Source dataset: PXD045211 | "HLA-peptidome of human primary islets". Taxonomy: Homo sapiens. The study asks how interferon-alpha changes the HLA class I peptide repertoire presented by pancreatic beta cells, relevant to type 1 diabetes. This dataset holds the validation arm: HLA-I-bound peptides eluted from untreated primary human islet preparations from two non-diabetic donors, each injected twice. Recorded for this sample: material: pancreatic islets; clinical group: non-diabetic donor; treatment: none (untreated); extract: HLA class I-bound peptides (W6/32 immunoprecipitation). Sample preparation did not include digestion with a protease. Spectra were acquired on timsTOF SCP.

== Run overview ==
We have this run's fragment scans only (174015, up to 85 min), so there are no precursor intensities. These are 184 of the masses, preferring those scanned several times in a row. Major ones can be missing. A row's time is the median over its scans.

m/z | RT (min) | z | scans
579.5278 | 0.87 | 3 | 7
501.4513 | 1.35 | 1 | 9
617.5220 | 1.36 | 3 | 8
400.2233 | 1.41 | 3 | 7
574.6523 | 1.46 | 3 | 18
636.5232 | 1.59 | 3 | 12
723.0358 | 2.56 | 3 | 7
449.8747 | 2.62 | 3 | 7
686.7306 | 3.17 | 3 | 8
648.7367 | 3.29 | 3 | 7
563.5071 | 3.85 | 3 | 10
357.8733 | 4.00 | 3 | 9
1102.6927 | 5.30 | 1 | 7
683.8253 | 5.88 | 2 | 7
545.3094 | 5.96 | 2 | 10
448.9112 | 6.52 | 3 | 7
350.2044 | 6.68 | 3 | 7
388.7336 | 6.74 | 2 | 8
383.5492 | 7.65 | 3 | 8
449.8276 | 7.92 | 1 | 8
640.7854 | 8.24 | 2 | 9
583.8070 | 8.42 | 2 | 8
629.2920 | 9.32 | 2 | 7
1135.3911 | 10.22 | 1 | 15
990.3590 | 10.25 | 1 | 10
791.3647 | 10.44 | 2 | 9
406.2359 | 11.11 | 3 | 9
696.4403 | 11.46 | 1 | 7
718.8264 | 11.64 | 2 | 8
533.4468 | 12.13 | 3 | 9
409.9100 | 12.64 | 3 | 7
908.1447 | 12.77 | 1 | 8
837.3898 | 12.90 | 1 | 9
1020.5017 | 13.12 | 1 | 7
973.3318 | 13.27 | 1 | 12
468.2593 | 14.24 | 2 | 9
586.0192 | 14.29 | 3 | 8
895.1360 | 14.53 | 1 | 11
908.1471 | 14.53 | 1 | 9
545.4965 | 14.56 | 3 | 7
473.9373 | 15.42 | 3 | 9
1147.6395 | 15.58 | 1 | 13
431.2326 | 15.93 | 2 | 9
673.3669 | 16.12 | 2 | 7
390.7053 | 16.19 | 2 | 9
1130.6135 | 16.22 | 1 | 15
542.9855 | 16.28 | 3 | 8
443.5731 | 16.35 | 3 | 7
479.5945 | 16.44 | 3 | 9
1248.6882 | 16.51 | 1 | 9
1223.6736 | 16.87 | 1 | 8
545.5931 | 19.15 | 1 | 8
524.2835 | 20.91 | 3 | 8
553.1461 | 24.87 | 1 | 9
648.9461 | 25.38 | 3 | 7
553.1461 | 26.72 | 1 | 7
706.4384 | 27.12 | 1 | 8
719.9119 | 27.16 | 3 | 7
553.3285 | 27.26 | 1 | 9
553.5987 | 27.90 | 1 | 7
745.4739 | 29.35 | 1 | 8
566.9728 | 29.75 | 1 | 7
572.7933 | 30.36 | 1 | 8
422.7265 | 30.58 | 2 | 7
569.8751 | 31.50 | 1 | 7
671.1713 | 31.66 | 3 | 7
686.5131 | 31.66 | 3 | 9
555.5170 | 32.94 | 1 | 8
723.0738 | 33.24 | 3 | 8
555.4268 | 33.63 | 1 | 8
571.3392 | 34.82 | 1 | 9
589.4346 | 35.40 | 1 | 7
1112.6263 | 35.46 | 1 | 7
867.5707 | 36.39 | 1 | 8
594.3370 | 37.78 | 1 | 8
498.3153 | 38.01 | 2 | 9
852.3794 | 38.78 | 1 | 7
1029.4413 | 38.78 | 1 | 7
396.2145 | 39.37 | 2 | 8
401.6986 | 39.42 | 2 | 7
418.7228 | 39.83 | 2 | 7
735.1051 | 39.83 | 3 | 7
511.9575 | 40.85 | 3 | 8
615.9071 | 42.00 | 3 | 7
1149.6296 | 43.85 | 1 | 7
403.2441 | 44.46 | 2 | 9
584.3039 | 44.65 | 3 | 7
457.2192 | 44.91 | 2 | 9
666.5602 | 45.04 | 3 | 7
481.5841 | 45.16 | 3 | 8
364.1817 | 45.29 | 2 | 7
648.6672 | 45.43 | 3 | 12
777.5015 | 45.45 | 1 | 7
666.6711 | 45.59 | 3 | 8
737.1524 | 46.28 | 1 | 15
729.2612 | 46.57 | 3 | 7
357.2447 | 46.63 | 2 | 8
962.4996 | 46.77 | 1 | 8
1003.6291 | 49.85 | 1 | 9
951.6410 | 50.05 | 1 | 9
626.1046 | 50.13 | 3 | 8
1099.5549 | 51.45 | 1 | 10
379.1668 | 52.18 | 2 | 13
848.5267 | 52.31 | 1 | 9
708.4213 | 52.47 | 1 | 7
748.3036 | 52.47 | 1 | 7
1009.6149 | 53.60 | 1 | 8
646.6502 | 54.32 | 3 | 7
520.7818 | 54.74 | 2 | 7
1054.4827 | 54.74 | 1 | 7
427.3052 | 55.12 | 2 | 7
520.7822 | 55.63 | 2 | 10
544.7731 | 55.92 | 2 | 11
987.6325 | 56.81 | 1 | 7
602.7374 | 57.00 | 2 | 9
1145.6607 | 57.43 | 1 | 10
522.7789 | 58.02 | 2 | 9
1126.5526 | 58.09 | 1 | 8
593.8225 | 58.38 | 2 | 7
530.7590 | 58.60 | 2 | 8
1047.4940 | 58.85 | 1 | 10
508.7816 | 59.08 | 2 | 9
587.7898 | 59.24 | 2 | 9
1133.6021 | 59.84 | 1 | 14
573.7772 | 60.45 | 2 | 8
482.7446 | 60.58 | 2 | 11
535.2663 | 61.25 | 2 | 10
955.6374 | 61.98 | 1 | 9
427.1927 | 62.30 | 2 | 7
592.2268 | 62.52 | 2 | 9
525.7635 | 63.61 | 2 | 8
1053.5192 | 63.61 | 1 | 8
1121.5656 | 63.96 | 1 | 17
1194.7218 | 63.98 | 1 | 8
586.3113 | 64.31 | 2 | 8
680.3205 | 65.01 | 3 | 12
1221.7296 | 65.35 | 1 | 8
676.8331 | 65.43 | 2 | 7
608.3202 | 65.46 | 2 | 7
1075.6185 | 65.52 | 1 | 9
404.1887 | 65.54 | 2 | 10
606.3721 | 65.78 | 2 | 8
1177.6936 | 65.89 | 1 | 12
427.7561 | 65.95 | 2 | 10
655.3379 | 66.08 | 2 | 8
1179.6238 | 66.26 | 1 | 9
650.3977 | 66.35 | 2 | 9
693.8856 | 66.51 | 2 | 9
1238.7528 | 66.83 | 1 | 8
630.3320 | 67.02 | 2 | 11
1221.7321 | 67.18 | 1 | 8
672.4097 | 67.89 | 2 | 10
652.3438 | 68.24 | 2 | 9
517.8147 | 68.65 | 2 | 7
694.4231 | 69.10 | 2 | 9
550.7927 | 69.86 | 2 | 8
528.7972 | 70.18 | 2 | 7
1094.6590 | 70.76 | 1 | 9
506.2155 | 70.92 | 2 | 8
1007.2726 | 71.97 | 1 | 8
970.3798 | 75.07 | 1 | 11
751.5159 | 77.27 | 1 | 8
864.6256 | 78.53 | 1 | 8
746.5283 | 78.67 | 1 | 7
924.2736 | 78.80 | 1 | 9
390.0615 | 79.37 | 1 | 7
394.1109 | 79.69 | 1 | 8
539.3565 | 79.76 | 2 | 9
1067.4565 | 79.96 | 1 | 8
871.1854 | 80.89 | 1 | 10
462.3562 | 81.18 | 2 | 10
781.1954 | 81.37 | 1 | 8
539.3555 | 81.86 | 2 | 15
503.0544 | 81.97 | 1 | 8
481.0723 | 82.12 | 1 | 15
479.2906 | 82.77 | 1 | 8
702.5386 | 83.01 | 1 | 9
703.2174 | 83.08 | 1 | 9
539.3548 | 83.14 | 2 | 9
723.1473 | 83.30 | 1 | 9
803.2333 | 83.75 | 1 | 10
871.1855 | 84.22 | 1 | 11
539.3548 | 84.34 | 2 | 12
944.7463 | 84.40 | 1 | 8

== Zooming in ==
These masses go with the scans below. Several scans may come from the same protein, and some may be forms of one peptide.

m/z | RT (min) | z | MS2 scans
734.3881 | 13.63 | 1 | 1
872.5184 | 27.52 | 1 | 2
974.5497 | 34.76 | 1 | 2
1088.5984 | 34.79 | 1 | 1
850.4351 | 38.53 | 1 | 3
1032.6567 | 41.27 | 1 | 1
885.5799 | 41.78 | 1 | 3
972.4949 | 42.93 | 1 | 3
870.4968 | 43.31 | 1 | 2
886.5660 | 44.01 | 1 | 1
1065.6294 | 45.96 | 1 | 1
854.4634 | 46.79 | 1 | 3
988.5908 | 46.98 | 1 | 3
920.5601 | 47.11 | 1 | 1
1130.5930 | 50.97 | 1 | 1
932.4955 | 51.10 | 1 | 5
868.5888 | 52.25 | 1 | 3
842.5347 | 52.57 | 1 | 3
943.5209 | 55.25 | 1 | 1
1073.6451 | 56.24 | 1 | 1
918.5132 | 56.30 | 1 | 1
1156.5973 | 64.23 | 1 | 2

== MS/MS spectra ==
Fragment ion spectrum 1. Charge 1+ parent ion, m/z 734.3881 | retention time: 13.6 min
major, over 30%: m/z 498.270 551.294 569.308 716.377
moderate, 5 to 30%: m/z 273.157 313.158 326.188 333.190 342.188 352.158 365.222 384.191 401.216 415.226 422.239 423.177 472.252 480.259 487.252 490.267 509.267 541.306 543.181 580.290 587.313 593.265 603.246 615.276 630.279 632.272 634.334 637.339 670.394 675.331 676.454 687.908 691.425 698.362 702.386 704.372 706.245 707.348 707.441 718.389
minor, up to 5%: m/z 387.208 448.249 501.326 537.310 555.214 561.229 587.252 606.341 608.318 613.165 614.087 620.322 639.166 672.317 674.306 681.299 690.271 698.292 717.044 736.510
Assignment: PGASGKAF
Estimated confidence: firm, 99%
Alternative assignments: none
Protein: Polypeptide N-acetylgalactosaminyltransferase 3 (GALNT3, Q14435)
Annotation: 569.308 (b7+), 498.270 (b6+), 716.377 (precursor-H2O+), 551.294 (b7-H2O+), 509.267 (y5+), 422.239 (y4+), 637.339 (y7+), 480.259 (b6-H2O+), 313.158 (b4+), 541.306 (a7+), 365.222 (y3+), 273.157 (internal-SGK), 580.290 (y6+), 352.158 (b5-H2O+), 620.322 (y7-NH3+)

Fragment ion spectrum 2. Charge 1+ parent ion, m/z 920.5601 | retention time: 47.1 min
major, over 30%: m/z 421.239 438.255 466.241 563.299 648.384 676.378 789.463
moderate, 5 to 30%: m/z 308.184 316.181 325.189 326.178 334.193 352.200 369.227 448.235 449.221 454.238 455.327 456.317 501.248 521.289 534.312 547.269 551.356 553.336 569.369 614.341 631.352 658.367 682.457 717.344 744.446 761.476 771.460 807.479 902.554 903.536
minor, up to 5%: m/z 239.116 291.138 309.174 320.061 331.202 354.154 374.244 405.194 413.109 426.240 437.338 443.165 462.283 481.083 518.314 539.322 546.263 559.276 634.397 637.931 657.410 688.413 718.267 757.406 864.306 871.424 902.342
Assignment: HTINPILL
Estimated confidence: firm, 99%
Alternative assignments: none
Protein: Fatty acid CoA ligase Acsl3 (ACSL3, O95573)
Annotation: 466.241 (b4+), 676.378 (b6+), 789.463 (b7+), 648.384 (a6+), 438.255 (a4+), 563.299 (b5+), 658.367 (b6-H2O+), 448.235 (b4-H2O+), 902.554 (precursor-H2O+), 455.327 (y4+), 352.200 (b3+), 569.369 (y5+), 449.221 (b4-NH3+), 761.476 (a7+), 771.460 (b7-H2O+), 325.189 (internal-INP), 682.457 (y6+), 903.536 (precursor-NH3+), 546.263 (b5-NH3+), 426.240 (internal-TINP), 239.116 (b2+)

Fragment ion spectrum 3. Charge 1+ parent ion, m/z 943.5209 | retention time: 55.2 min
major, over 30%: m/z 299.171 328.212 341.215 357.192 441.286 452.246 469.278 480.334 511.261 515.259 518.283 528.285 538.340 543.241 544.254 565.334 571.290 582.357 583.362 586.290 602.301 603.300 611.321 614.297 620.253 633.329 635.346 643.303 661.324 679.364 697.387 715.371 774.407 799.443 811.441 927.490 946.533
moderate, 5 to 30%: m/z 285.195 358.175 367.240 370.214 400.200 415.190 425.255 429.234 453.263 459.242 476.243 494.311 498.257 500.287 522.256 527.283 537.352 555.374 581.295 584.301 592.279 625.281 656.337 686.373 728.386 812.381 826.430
Assignment: GLIGQLDEV
Estimated confidence: firm, 99%
Alternative assignments: none
Protein: BAG family molecular chaperone regulator 5 (BAG5, Q9UL15)
Annotation: 469.278 (b5+), 697.387 (b7+), 643.303 (y6-NH3+), 565.334 (b6-NH3+), 603.300 (y5+), 582.357 (b6+), 299.171 (internal-IGQ), 341.215 (b4+), 441.286 (a5+), 679.364 (b7-H2O+), 452.246 (b5-NH3+), 826.430 (b8+)

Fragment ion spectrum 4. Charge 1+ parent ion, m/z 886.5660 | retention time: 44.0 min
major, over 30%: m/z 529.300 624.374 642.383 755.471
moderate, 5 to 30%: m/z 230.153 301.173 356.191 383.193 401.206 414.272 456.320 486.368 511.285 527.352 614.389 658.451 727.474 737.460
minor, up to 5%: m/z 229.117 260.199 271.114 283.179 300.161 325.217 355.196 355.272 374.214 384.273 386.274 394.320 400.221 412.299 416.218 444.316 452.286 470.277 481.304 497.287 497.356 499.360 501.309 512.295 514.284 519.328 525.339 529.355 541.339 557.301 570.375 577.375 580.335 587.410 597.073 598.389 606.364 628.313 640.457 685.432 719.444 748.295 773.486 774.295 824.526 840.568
Assignment: LDATKLLL
Estimated confidence: firm, 99%
Alternative assignments: none
Protein: Tetratricopeptide repeat protein 17 (TTC17, Q96AE7)
Annotation: 642.383 (b6+), 624.374 (b6-H2O+), 755.471 (b7+), 529.300 (b5+), 401.206 (b4+), 737.460 (b7-H2O+), 486.368 (y4+), 727.474 (a7+), 614.389 (a6+), 456.320 (internal-TKLL), 383.193 (b4-H2O+), 658.451 (y6+), 230.153 (internal-TK), 414.272 (internal-ATKL), 511.285 (b5-H2O+), 587.410 (y5+), 416.218 (internal-DATK), 355.272 (internal-KLL), 773.486 (y7+), 300.161 (b3+), 501.309 (a5+), 229.117 (b2+), 512.295 (b5-H2O+ isotope)

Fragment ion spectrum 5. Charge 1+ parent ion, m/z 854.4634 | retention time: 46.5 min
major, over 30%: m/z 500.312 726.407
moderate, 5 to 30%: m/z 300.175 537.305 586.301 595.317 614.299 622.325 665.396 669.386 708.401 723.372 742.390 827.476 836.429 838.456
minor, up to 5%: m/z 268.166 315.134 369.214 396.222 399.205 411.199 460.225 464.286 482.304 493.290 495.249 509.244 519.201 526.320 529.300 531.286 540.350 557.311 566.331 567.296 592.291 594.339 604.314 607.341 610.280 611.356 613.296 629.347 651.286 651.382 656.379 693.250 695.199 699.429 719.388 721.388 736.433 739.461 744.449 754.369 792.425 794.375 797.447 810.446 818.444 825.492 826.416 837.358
Assignment: GAPEPGLTL
Estimated confidence: firm, 98%
Alternative assignments: none
Protein: Phosphatidylinositol 3-kinase regulatory subunit beta (PIK3R2, O00459)
Annotation: 500.312 (y5+), 726.407 (y7+), 723.372 (b8+), 622.325 (b7+), 708.401 (y7-H2O+), 595.317 (internal-PEPGLT), 509.244 (b6+), 482.304 (y5-H2O+), 369.214 (internal-PGLT), 268.166 (internal-PGL), 797.447 (y8+), 604.314 (b7-H2O+)

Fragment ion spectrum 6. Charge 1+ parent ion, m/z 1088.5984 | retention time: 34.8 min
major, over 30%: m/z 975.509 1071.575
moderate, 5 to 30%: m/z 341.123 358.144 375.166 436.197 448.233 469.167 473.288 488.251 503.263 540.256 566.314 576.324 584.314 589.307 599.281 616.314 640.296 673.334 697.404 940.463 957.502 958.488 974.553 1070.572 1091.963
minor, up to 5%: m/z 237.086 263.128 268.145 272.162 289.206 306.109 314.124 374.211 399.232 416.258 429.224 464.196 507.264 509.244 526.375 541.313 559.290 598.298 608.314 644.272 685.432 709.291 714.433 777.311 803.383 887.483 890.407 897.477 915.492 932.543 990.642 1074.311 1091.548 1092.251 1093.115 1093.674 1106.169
Assignment: NPYLQGQRL
Estimated confidence: firm, 99%
Alternative assignments: none
Protein: Neuroendocrine protein 7B2 (SCG5, P05408)
Annotation: 1071.575 (precursor-NH3+), 375.166 (b3+), 488.251 (b4+), 599.281 (b5-NH3+), 473.288 (y4+), 616.314 (b5+), 584.314 (y5-NH3+), 697.404 (y6-NH3+), 1070.572 (precursor-H2O+), 673.334 (b6+), 957.502 (b8+), 940.463 (b8-NH3+), 974.553 (y8+), 416.258 (y3+), 374.211 (internal-PYL), 598.298 (b5-H2O+), 714.433 (y6+), 559.290 (internal-PYLQG)

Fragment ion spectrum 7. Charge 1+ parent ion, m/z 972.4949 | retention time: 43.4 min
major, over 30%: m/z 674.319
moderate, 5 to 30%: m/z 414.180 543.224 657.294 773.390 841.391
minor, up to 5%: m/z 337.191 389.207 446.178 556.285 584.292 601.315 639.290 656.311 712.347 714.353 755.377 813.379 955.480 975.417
Assignment: AQVPGMQEI
Estimated confidence: firm, 99%
Alternative assignments: none
Protein: Mannose-1-phosphate guanylyltransferase regulatory subunit alpha (GMPPA, Q96IJ6)
Annotation: 674.319 (y6+), 773.390 (y7+), 543.224 (internal-PGMQE), 657.294 (y6-NH3+), 414.180 (internal-PGMQ), 841.391 (b8+), 712.347 (b7+), 389.207 (y3+), 584.292 (b6+), 656.311 (y6-H2O+), 755.377 (y7-H2O+), 446.178 (internal-GMQE)

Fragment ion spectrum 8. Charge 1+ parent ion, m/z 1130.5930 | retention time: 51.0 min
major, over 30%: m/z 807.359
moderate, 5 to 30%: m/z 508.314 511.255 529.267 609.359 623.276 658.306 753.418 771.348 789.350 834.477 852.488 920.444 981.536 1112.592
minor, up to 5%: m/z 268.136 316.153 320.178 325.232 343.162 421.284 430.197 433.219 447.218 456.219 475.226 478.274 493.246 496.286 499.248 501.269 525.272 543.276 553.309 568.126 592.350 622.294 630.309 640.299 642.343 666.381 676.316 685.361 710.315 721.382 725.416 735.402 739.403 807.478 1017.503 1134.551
Assignment: IPIPSTGSVEM
Estimated confidence: firm, 99%
Alternative assignments: none
Protein: Kunitz-type protease inhibitor 1 (SPINT1, O43278)
Annotation: 807.359 (y8+), 981.536 (b10+), 852.488 (b9+), 529.267 (internal-PSTGSV), 753.418 (b8+), 609.359 (b6+), 789.350 (y8-H2O+), 920.444 (y9+), 1112.592 (precursor-H2O+), 834.477 (b9-H2O+), 623.276 (y6+), 508.314 (b5+), 430.197 (internal-PSTGS), 666.381 (b7+), 1017.503 (y10+), 421.284 (b4+), 735.402 (b8-H2O+), 496.286 (internal-PIPST), 725.416 (a8+), 553.309 (internal-PIPSTG), 316.153 (internal-SVE), 710.315 (y7+), 343.162 (internal-PSTG)

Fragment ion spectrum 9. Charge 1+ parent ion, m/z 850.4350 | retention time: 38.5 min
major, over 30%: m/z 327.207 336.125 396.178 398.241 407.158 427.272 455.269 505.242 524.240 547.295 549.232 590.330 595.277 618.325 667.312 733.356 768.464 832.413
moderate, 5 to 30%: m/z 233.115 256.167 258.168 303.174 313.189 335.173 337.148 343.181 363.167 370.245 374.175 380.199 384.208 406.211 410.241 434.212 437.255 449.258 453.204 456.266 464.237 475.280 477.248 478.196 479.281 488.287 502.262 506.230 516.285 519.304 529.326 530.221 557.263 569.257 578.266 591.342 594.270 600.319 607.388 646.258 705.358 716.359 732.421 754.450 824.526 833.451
Assignment: ALAAAGYDV
Estimated confidence: firm, 99%
Alternative assignments: none
Protein: Histone H1.4 (H1-4, P10412) (or a close relative)
Annotation: 618.325 (b7+), 524.240 (y5+), 455.269 (b6+), 595.277 (y6+), 832.413 (precursor-H2O+), 733.356 (b8+), 407.158 (internal-AGYD), 590.330 (a7+), 327.207 (b4+), 336.125 (internal-GYD), 398.241 (b5+), 396.178 (y3+), 427.272 (a6+), 437.255 (b6-H2O+), 705.358 (a8+), 506.230 (y5-H2O+), 591.342 (a7+ isotope), 600.319 (b7-H2O+), 456.266 (b6+ isotope), 256.167 (b3+), 233.115 (y2+), 370.245 (a5+), 363.167 (internal-AAGY), 453.204 (y4+)

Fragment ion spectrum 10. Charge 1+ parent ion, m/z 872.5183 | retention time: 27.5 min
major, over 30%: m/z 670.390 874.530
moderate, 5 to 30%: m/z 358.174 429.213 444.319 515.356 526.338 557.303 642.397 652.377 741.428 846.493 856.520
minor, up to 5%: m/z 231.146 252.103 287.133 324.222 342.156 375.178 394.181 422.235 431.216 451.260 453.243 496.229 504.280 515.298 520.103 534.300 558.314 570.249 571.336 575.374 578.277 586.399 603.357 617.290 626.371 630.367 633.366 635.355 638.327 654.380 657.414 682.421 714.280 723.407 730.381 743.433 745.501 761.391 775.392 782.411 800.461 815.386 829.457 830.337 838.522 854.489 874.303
Assignment: SQAAAKLAL
Estimated confidence: firm, 99%
Alternative assignments: none
Protein: Transcriptional repressor p66-beta (GATAD2B, Q8WXI9)
Annotation: 670.390 (b7+), 741.428 (b8+), 429.213 (b5+), 358.174 (b4+), 652.377 (b7-H2O+), 642.397 (a7+), 444.319 (y4+), 557.303 (b6+), 515.356 (y5+), 558.314 (b6+ isotope), 287.133 (b3+), 586.399 (y6+), 723.407 (b8-H2O+)

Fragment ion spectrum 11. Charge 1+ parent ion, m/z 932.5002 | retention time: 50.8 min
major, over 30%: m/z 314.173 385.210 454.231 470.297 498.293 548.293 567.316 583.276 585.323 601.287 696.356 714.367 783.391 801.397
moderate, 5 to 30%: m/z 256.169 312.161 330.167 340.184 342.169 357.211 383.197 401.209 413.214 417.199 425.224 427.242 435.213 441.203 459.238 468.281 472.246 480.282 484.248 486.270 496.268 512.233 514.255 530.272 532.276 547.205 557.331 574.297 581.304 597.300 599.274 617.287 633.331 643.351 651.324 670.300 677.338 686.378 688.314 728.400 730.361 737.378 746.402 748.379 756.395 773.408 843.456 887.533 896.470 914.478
Assignment: ALAELSESL
Estimated confidence: firm, 99%
Alternative assignments: none
Protein: Probable E3 ubiquitin-protein ligase IRF2BPL (IRF2BPL, Q9H1B7)
Annotation: 385.210 (b4+), 498.293 (b5+), 585.323 (b6+), 696.356 (b7-H2O+), 714.367 (b7+), 470.297 (a5+), 567.316 (b6-H2O+), 548.293 (y5+), 801.397 (b8+), 783.391 (b8-H2O+), 314.173 (internal-LAE), 417.199 (y4-H2O+), 557.331 (a6+), 748.379 (y7+), 686.378 (a7+), 914.478 (precursor-H2O+), 435.213 (y4+), 677.338 (y6+), 730.361 (y7-H2O+), 530.272 (y5-H2O+), 480.282 (b5-H2O+), 256.169 (b3+), 357.211 (a4+), 773.408 (a8+), 330.167 (y3-H2O+), 401.209 (internal-AELS), 843.456 (y8-H2O+)

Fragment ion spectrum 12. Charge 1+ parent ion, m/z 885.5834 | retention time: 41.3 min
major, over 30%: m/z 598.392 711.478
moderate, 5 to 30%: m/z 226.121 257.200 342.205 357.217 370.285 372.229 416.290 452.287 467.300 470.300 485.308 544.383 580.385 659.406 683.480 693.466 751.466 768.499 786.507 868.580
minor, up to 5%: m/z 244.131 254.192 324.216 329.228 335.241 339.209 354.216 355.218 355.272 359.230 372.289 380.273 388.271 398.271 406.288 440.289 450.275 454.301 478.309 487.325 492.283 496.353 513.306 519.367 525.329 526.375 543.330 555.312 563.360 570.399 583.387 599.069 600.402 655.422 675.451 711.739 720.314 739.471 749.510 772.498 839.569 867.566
Assignment: LLDKKIGV
Estimated confidence: firm, 98%
Alternative assignments: none
Protein: T-complex protein 1 subunit beta (CCT2, P78371)
Annotation: 711.478 (b6+), 598.392 (b5+), 416.290 (y4+), 580.385 (b5-H2O+), 470.300 (b4+), 544.383 (y5+), 768.499 (b7+), 693.466 (b6-H2O+), 683.480 (a6+), 659.406 (y6+), 342.205 (b3+), 485.308 (internal-LDKK), 751.466 (b7-NH3+), 372.229 (internal-DKK), 357.217 (internal-LDK), 370.285 (internal-KKI), 257.200 (internal-KK), 452.287 (b4-H2O+), 244.131 (internal-DK), 570.399 (a5+), 772.498 (y7+), 398.271 (y4-H2O+), 867.566 (precursor-H2O+)

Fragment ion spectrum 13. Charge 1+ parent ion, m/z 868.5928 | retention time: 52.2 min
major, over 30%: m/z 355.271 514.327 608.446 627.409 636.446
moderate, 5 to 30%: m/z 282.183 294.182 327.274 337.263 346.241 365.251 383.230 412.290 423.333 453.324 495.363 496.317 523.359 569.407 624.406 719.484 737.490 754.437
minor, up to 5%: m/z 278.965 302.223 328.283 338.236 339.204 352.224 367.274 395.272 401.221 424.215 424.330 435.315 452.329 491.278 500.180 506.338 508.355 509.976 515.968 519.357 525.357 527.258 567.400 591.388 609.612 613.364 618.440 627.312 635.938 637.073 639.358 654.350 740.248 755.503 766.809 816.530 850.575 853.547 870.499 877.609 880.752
Assignment: KLLPAITI
Estimated confidence: firm, 99%
Alternative assignments: none
Protein: Mannose-1-phosphate guanylyltransferase regulatory subunit alpha (GMPPA, Q96IJ6)
Annotation: 514.327 (y5+), 636.446 (b6+), 608.446 (a6+), 355.271 (b3+), 627.409 (y6+), 282.183 (internal-LPA), 737.490 (b7+), 496.317 (y5-H2O+), 383.230 (internal-PAIT), 719.484 (b7-H2O+), 346.241 (y3+), 523.359 (b5+), 495.363 (a5+), 327.274 (a3+), 506.338 (b5-NH3+), 395.272 (internal-LLPA), 850.575 (precursor-H2O+), 452.329 (b4+), 618.440 (b6-H2O+), 424.330 (a4+)

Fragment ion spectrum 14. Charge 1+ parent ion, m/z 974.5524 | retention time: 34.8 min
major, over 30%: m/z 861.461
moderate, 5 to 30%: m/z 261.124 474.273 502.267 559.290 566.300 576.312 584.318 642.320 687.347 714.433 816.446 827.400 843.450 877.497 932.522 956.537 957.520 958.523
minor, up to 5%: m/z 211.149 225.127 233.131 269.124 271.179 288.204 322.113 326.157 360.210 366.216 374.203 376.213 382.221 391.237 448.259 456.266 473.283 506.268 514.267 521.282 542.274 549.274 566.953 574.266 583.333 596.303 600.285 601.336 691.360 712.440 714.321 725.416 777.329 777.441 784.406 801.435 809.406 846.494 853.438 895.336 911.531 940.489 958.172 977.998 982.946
Relative to scan 6, the neutral mass is about 114.05 Da lighter. Recurring here: scan 6's y4+ and y6+. Moved by the same mass: scan 6's b3+ to 261.124 (b2+ here), b4+ to 374.203 (b3+ here), b5+ to 502.267 (b4+ here), b6+ to 559.290 (b5+ here), b8+ to 843.450 (b7+ here).
Assignment: PYLQGQRL
Estimated confidence: firm, 99%
Alternative assignments: none
Protein: Neuroendocrine protein 7B2 (SCG5, P05408)
Annotation: 958.523 (precursor-NH3+ isotope), 957.520 (precursor-NH3+), 584.318 (y5-NH3+), 502.267 (b4+), 956.537 (precursor-H2O+), 714.433 (y6+), 559.290 (b5+), 877.497 (y7+), 474.273 (a4+), 843.450 (b7+), 687.347 (b6+), 261.124 (b2+), 601.336 (y5+), 374.203 (b3+), 233.131 (a2+), 473.283 (y4+), 288.204 (y2+)

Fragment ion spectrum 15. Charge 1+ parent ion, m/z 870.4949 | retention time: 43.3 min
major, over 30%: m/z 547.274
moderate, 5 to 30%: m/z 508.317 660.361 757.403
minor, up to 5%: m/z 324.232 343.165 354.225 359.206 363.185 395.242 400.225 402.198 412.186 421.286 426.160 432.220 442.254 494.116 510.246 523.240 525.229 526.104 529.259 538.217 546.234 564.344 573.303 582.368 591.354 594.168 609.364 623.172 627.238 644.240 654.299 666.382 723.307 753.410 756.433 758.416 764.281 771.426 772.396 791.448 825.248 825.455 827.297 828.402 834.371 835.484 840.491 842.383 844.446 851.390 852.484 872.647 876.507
Compared with scan 8, the neutral mass is about 260.10 Da lighter. Recurring here: scan 8's b4+, b5+, b6+, b7+ and b8+. Shifted by that mass: scan 8's y6+ to 363.185 (y4+ here), y8+ to 547.274 (y6+ here), y9+ to 660.361 (y7+ here), y10+ to 757.403 (y8+ here).
Assignment: IPIPSTGSV
Estimated confidence: firm, 99%
Alternative assignments: none
Protein: Kunitz-type protease inhibitor 1 (SPINT1, O43278)
Annotation: 547.274 (y6+), 660.361 (y7+), 757.403 (y8+), 508.317 (b5+), 666.382 (b7+), 591.354 (b6-H2O+), 609.364 (b6+), 852.484 (precursor-H2O+), 753.410 (b8+), 529.259 (y6-H2O+), 758.416 (y8+ isotope), 432.220 (y5-H2O+), 343.165 (internal-PSTG), 363.185 (y4+), 421.286 (b4+), 324.232 (b3+)

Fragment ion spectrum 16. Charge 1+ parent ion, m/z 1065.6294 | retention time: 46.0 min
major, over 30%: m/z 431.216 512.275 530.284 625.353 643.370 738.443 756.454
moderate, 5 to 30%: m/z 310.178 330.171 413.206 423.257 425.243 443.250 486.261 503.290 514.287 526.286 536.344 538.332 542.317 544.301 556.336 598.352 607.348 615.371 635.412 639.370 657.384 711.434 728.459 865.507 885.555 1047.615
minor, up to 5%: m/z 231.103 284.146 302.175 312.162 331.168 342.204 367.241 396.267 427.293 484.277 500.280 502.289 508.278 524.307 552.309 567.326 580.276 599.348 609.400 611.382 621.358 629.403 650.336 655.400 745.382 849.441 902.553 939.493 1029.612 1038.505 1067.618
Assignment: TVTEVLLKY
Estimated confidence: firm, 99%
Alternative assignments: none
Protein: Putative RRN3-like protein RRN3P2 (RRN3P2, A6NIE6) (or a close relative)
Annotation: 530.284 (b5+), 643.370 (b6+), 512.275 (b5-H2O+), 625.353 (b6-H2O+), 431.216 (b4+), 756.454 (b7+), 738.443 (b7-H2O+), 536.344 (y4+), 413.206 (b4-H2O+), 615.371 (a6+), 443.250 (internal-TEVL), 865.507 (y7+), 635.412 (y5+), 330.171 (internal-VTE), 728.459 (a7+), 310.178 (y2+), 1047.615 (precursor-H2O+), 502.289 (a5+), 342.204 (internal-EVL), 302.175 (b3+), 231.103 (internal-TE), 312.162 (internal-VTE-H2O)

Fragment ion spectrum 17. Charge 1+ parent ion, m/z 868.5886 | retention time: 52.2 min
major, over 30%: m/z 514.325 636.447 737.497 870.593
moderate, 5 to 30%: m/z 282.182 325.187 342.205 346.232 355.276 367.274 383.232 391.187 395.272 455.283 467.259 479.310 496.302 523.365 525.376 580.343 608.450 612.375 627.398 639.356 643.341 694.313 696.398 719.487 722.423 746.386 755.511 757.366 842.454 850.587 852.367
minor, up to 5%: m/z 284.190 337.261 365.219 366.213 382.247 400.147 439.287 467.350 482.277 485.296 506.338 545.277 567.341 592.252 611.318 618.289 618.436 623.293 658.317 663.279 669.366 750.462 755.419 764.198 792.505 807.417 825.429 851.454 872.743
Same precursor as scan 13 and at about the same time. Recurring here: that scan's b3+, b5+, b6+, b7+, y3+, y5+ and y6+.
Assignment: KLLPAITI
Estimated confidence: firm, 99%
Alternative assignments: none
Protein: Mannose-1-phosphate guanylyltransferase regulatory subunit alpha (GMPPA, Q96IJ6)
Annotation: 514.325 (y5+), 636.447 (b6+), 737.497 (b7+), 496.302 (y5-H2O+), 523.365 (b5+), 383.232 (internal-PAIT), 719.487 (b7-H2O+), 627.398 (y6+), 850.587 (precursor-H2O+), 608.450 (a6+), 355.276 (b3+), 282.182 (internal-LPA), 395.272 (internal-LLPA), 346.232 (y3+), 618.436 (b6-H2O+), 506.338 (b5-NH3+)

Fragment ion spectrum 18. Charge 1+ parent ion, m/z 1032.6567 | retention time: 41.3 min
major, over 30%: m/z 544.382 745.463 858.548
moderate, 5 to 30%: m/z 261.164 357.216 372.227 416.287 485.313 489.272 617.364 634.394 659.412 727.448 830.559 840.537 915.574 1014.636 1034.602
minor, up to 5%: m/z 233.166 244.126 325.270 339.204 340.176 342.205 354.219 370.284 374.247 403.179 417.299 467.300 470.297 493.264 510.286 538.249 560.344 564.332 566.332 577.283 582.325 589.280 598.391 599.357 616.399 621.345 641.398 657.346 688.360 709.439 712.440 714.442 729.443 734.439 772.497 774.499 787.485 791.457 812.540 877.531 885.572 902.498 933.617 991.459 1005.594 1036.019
Relative to scan 12, this peptide measures about 147.07 Da heavier. Recurring here: scan 12's y4+, y5+, y6+ and y7+. Moved by the same mass: scan 12's b3+ to 489.272 (b4+ here), b4+ to 617.364 (b5+ here), b5+ to 745.463 (b6+ here), b6+ to 858.548 (b7+ here), b7+ to 915.574 (b8+ here).
Assignment: FLLDKKIGV
Estimated confidence: firm, 99%
Alternative assignments: none
Protein: T-complex protein 1 subunit beta (CCT2, P78371)
Annotation: 858.548 (b7+), 745.463 (b6+), 544.382 (y5+), 617.364 (b5+), 489.272 (b4+), 915.574 (b8+), 485.313 (internal-LDKK), 1014.636 (precursor-H2O+), 416.287 (y4+), 727.448 (b6-H2O+), 659.412 (y6+), 357.216 (internal-LDK), 830.559 (a7+), 372.227 (internal-DKK), 840.537 (b7-H2O+), 261.164 (b2+), 772.497 (y7+), 374.247 (b3+), 342.205 (internal-LLD), 370.284 (internal-KKI), 233.166 (a2+), 244.126 (internal-DK), 641.398 (y6-H2O+), 599.357 (b5-H2O+), 470.297 (internal-LLDK), 885.572 (y8+)

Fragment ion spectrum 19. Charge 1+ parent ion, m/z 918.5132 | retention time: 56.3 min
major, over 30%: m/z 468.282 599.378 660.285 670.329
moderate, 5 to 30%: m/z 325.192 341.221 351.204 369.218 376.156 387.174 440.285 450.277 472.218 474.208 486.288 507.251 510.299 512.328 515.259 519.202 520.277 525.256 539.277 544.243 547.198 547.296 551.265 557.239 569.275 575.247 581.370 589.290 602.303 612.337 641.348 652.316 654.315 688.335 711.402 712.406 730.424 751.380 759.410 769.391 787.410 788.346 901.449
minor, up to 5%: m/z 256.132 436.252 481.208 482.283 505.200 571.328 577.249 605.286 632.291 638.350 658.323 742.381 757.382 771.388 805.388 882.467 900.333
Assignment: TSMPGTLVL
Estimated confidence: firm, 99%
Alternative assignments: none
Protein: Intermembrane lipid transfer protein VPS13B (VPS13B, Q7Z7G8)
Annotation: 599.378 (y6+), 468.282 (internal-PGTLV), 670.329 (b7-H2O+), 787.410 (b8+), 369.218 (internal-PGTL), 688.335 (b7+), 730.424 (y7+), 557.239 (b6-H2O+), 575.247 (b6+), 769.391 (b8-H2O+), 712.406 (y7-H2O+), 581.370 (y6-H2O+), 387.174 (internal-MPGT), 759.410 (a8+), 474.208 (b5+), 256.132 (internal-PGT)

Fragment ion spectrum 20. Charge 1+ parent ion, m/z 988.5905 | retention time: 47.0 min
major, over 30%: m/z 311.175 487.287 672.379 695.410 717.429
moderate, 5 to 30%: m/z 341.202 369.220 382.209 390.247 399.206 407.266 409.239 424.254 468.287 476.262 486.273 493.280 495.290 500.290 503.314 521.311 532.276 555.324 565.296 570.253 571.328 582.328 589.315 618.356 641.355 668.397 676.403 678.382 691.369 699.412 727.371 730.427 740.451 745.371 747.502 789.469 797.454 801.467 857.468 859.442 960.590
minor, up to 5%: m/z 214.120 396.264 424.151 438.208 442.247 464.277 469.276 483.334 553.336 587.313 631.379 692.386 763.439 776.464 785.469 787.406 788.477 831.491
Assignment: SLAPVNIFK
Estimated confidence: firm, 99%
Alternative assignments: none
Protein: T-complex protein 1 subunit beta (CCT2, P78371)
Annotation: 717.429 (y6+), 695.410 (b7+), 311.175 (internal-PVN), 521.311 (y4+), 424.254 (internal-PVNI), 678.382 (b7-NH3+), 582.328 (b6+), 468.287 (b5+), 369.220 (b4+), 565.296 (b6-NH3+), 571.328 (internal-PVNIF), 407.266 (y3+), 382.209 (internal-APVN), 788.477 (y7+)

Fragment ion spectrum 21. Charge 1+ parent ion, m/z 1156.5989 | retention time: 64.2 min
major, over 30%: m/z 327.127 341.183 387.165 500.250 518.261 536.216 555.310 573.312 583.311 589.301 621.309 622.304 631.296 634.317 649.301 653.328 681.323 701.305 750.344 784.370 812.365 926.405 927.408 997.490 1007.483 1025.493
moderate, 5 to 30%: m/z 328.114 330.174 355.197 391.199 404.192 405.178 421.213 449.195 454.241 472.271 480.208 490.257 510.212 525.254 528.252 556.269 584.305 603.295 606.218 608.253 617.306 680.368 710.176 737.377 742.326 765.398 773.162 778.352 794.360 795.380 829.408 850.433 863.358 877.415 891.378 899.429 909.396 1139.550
Assignment: MPYGSLYNVL
Estimated confidence: good, 90%
Alternative assignments: none
Protein: Scaffold protein ILK (ILK, Q13418)
Annotation: 518.261 (internal-PYGSL), 536.216 (b5+), 784.370 (a7+), 649.301 (b6+), 681.323 (internal-PYGSLY), 631.296 (b6-H2O+), 812.365 (b7+), 927.408 (b8+ isotope), 926.405 (b8+), 621.309 (a6+), 405.178 (internal-PYGS), 1139.550 (precursor-NH3+), 391.199 (internal-LYN), 794.360 (b7-H2O+), 421.213 (internal-YGSL)

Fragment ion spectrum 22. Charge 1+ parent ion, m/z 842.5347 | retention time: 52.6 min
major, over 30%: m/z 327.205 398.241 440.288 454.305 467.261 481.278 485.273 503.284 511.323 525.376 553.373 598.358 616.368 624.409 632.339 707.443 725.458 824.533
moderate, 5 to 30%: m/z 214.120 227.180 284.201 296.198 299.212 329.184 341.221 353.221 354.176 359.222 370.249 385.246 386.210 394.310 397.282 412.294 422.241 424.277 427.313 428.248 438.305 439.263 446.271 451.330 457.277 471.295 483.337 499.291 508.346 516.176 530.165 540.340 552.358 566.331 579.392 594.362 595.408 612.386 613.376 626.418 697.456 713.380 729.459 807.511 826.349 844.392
Assignment: IIIGGVATV
Estimated confidence: good, 90%
Alternative assignments: none
Protein: Selenide, water dikinase 2 (SEPHS2, Q99611)
Annotation: 525.376 (a6+), 616.368 (y7+), 553.373 (b6+), 624.409 (b7+), 725.458 (b8+), 454.305 (b5+), 503.284 (y6+), 824.533 (precursor-H2O+), 485.273 (y6-H2O+), 327.205 (internal-IGGV), 707.443 (b8-H2O+), 598.358 (y7-H2O+), 341.221 (internal-IIGG), 729.459 (y8+), 697.456 (a8+), 428.248 (y5-H2O+), 284.201 (internal-IIG), 329.184 (internal-GVAT), 397.282 (b4+), 214.120 (internal-GGV)

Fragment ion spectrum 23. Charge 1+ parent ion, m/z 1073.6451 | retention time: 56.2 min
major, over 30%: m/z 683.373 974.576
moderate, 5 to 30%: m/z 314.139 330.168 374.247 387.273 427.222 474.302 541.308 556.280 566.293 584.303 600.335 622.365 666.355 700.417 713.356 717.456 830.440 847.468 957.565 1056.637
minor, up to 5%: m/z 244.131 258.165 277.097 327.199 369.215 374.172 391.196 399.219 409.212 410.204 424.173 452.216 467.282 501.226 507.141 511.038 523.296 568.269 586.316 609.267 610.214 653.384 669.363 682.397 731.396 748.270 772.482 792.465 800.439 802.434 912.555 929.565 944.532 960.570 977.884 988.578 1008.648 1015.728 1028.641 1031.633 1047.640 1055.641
Assignment: LLFPESIRV
Estimated confidence: firm, 99%
Alternative assignments: none
Protein: TBC1 domain family member 9B (TBC1D9B, Q66K14)
Annotation: 683.373 (y6-NH3+), 700.417 (y6+), 830.440 (y7-NH3+), 314.139 (internal-PES), 474.302 (y4+), 600.335 (b5+), 847.468 (y7+), 1056.637 (precursor-NH3+), 427.222 (internal-PESI), 387.273 (y3+), 330.168 (internal-ESI), 374.247 (b3+), 800.439 (b7+), 669.363 (b6-H2O+), 586.316 (y5-NH3+), 374.172 (internal-FPE), 682.397 (y6-H2O+), 960.570 (y8+), 1055.641 (precursor-H2O+)

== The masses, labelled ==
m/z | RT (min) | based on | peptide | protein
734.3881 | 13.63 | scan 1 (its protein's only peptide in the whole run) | PGASGKAF | GALNT3 (rests on one peptide)
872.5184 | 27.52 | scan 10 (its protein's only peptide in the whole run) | SQAAAKLAL | GATAD2B (rests on one peptide)
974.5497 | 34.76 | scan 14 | PYLQGQRL | SCG5
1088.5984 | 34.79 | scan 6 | NPYLQGQRL | SCG5
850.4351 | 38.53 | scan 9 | ALAAAGYDV | H1-4 (or a close relative)
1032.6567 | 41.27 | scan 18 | FLLDKKIGV | CCT2
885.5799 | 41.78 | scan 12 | LLDKKIGV | CCT2
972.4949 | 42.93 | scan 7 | AQVPGMQEI | GMPPA
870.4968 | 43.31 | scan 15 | IPIPSTGSV | SPINT1
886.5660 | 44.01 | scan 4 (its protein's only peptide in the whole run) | LDATKLLL | TTC17 (rests on one peptide)
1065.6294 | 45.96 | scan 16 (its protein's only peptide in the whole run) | TVTEVLLKY | RRN3P2 (or a close relative) (rests on one peptide)
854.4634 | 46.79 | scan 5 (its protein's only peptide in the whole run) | GAPEPGLTL | PIK3R2 (rests on one peptide)
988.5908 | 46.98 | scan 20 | SLAPVNIFK | CCT2
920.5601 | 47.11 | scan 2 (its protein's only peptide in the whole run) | HTINPILL | ACSL3 (rests on one peptide)
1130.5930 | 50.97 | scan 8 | IPIPSTGSVEM | SPINT1
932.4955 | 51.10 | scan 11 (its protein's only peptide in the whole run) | ALAELSESL | IRF2BPL (rests on one peptide)
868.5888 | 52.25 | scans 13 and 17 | KLLPAITI | GMPPA
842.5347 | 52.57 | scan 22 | IIIGGVATV | SEPHS2
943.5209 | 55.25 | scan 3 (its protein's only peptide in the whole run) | GLIGQLDEV | BAG5 (rests on one peptide)
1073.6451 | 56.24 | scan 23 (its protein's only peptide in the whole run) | LLFPESIRV | TBC1D9B (rests on one peptide)
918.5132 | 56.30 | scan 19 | TSMPGTLVL | VPS13B
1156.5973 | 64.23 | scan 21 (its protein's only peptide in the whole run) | MPYGSLYNVL | ILK (rests on one peptide)

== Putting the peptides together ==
- Scans 6 and 14: 2 peptides of Neuroendocrine protein 7B2 (SCG5, P05408). These scans cover residues 184-192 of its 212 residues.
- Scans 7, 13 and 17: 2 peptides of Mannose-1-phosphate guanylyltransferase regulatory subunit alpha (GMPPA, Q96IJ6). These scans cover residues 45-53 and 379-386 of its 420 residues.
- Scans 8 and 15: 2 peptides of Kunitz-type protease inhibitor 1 (SPINT1, O43278). These scans cover residues 456-466 of its 529 residues.
- Scans 12, 18 and 20: 3 peptides of T-complex protein 1 subunit beta (CCT2, P78371). These scans cover residues 5-13 and 218-226 of its 535 residues.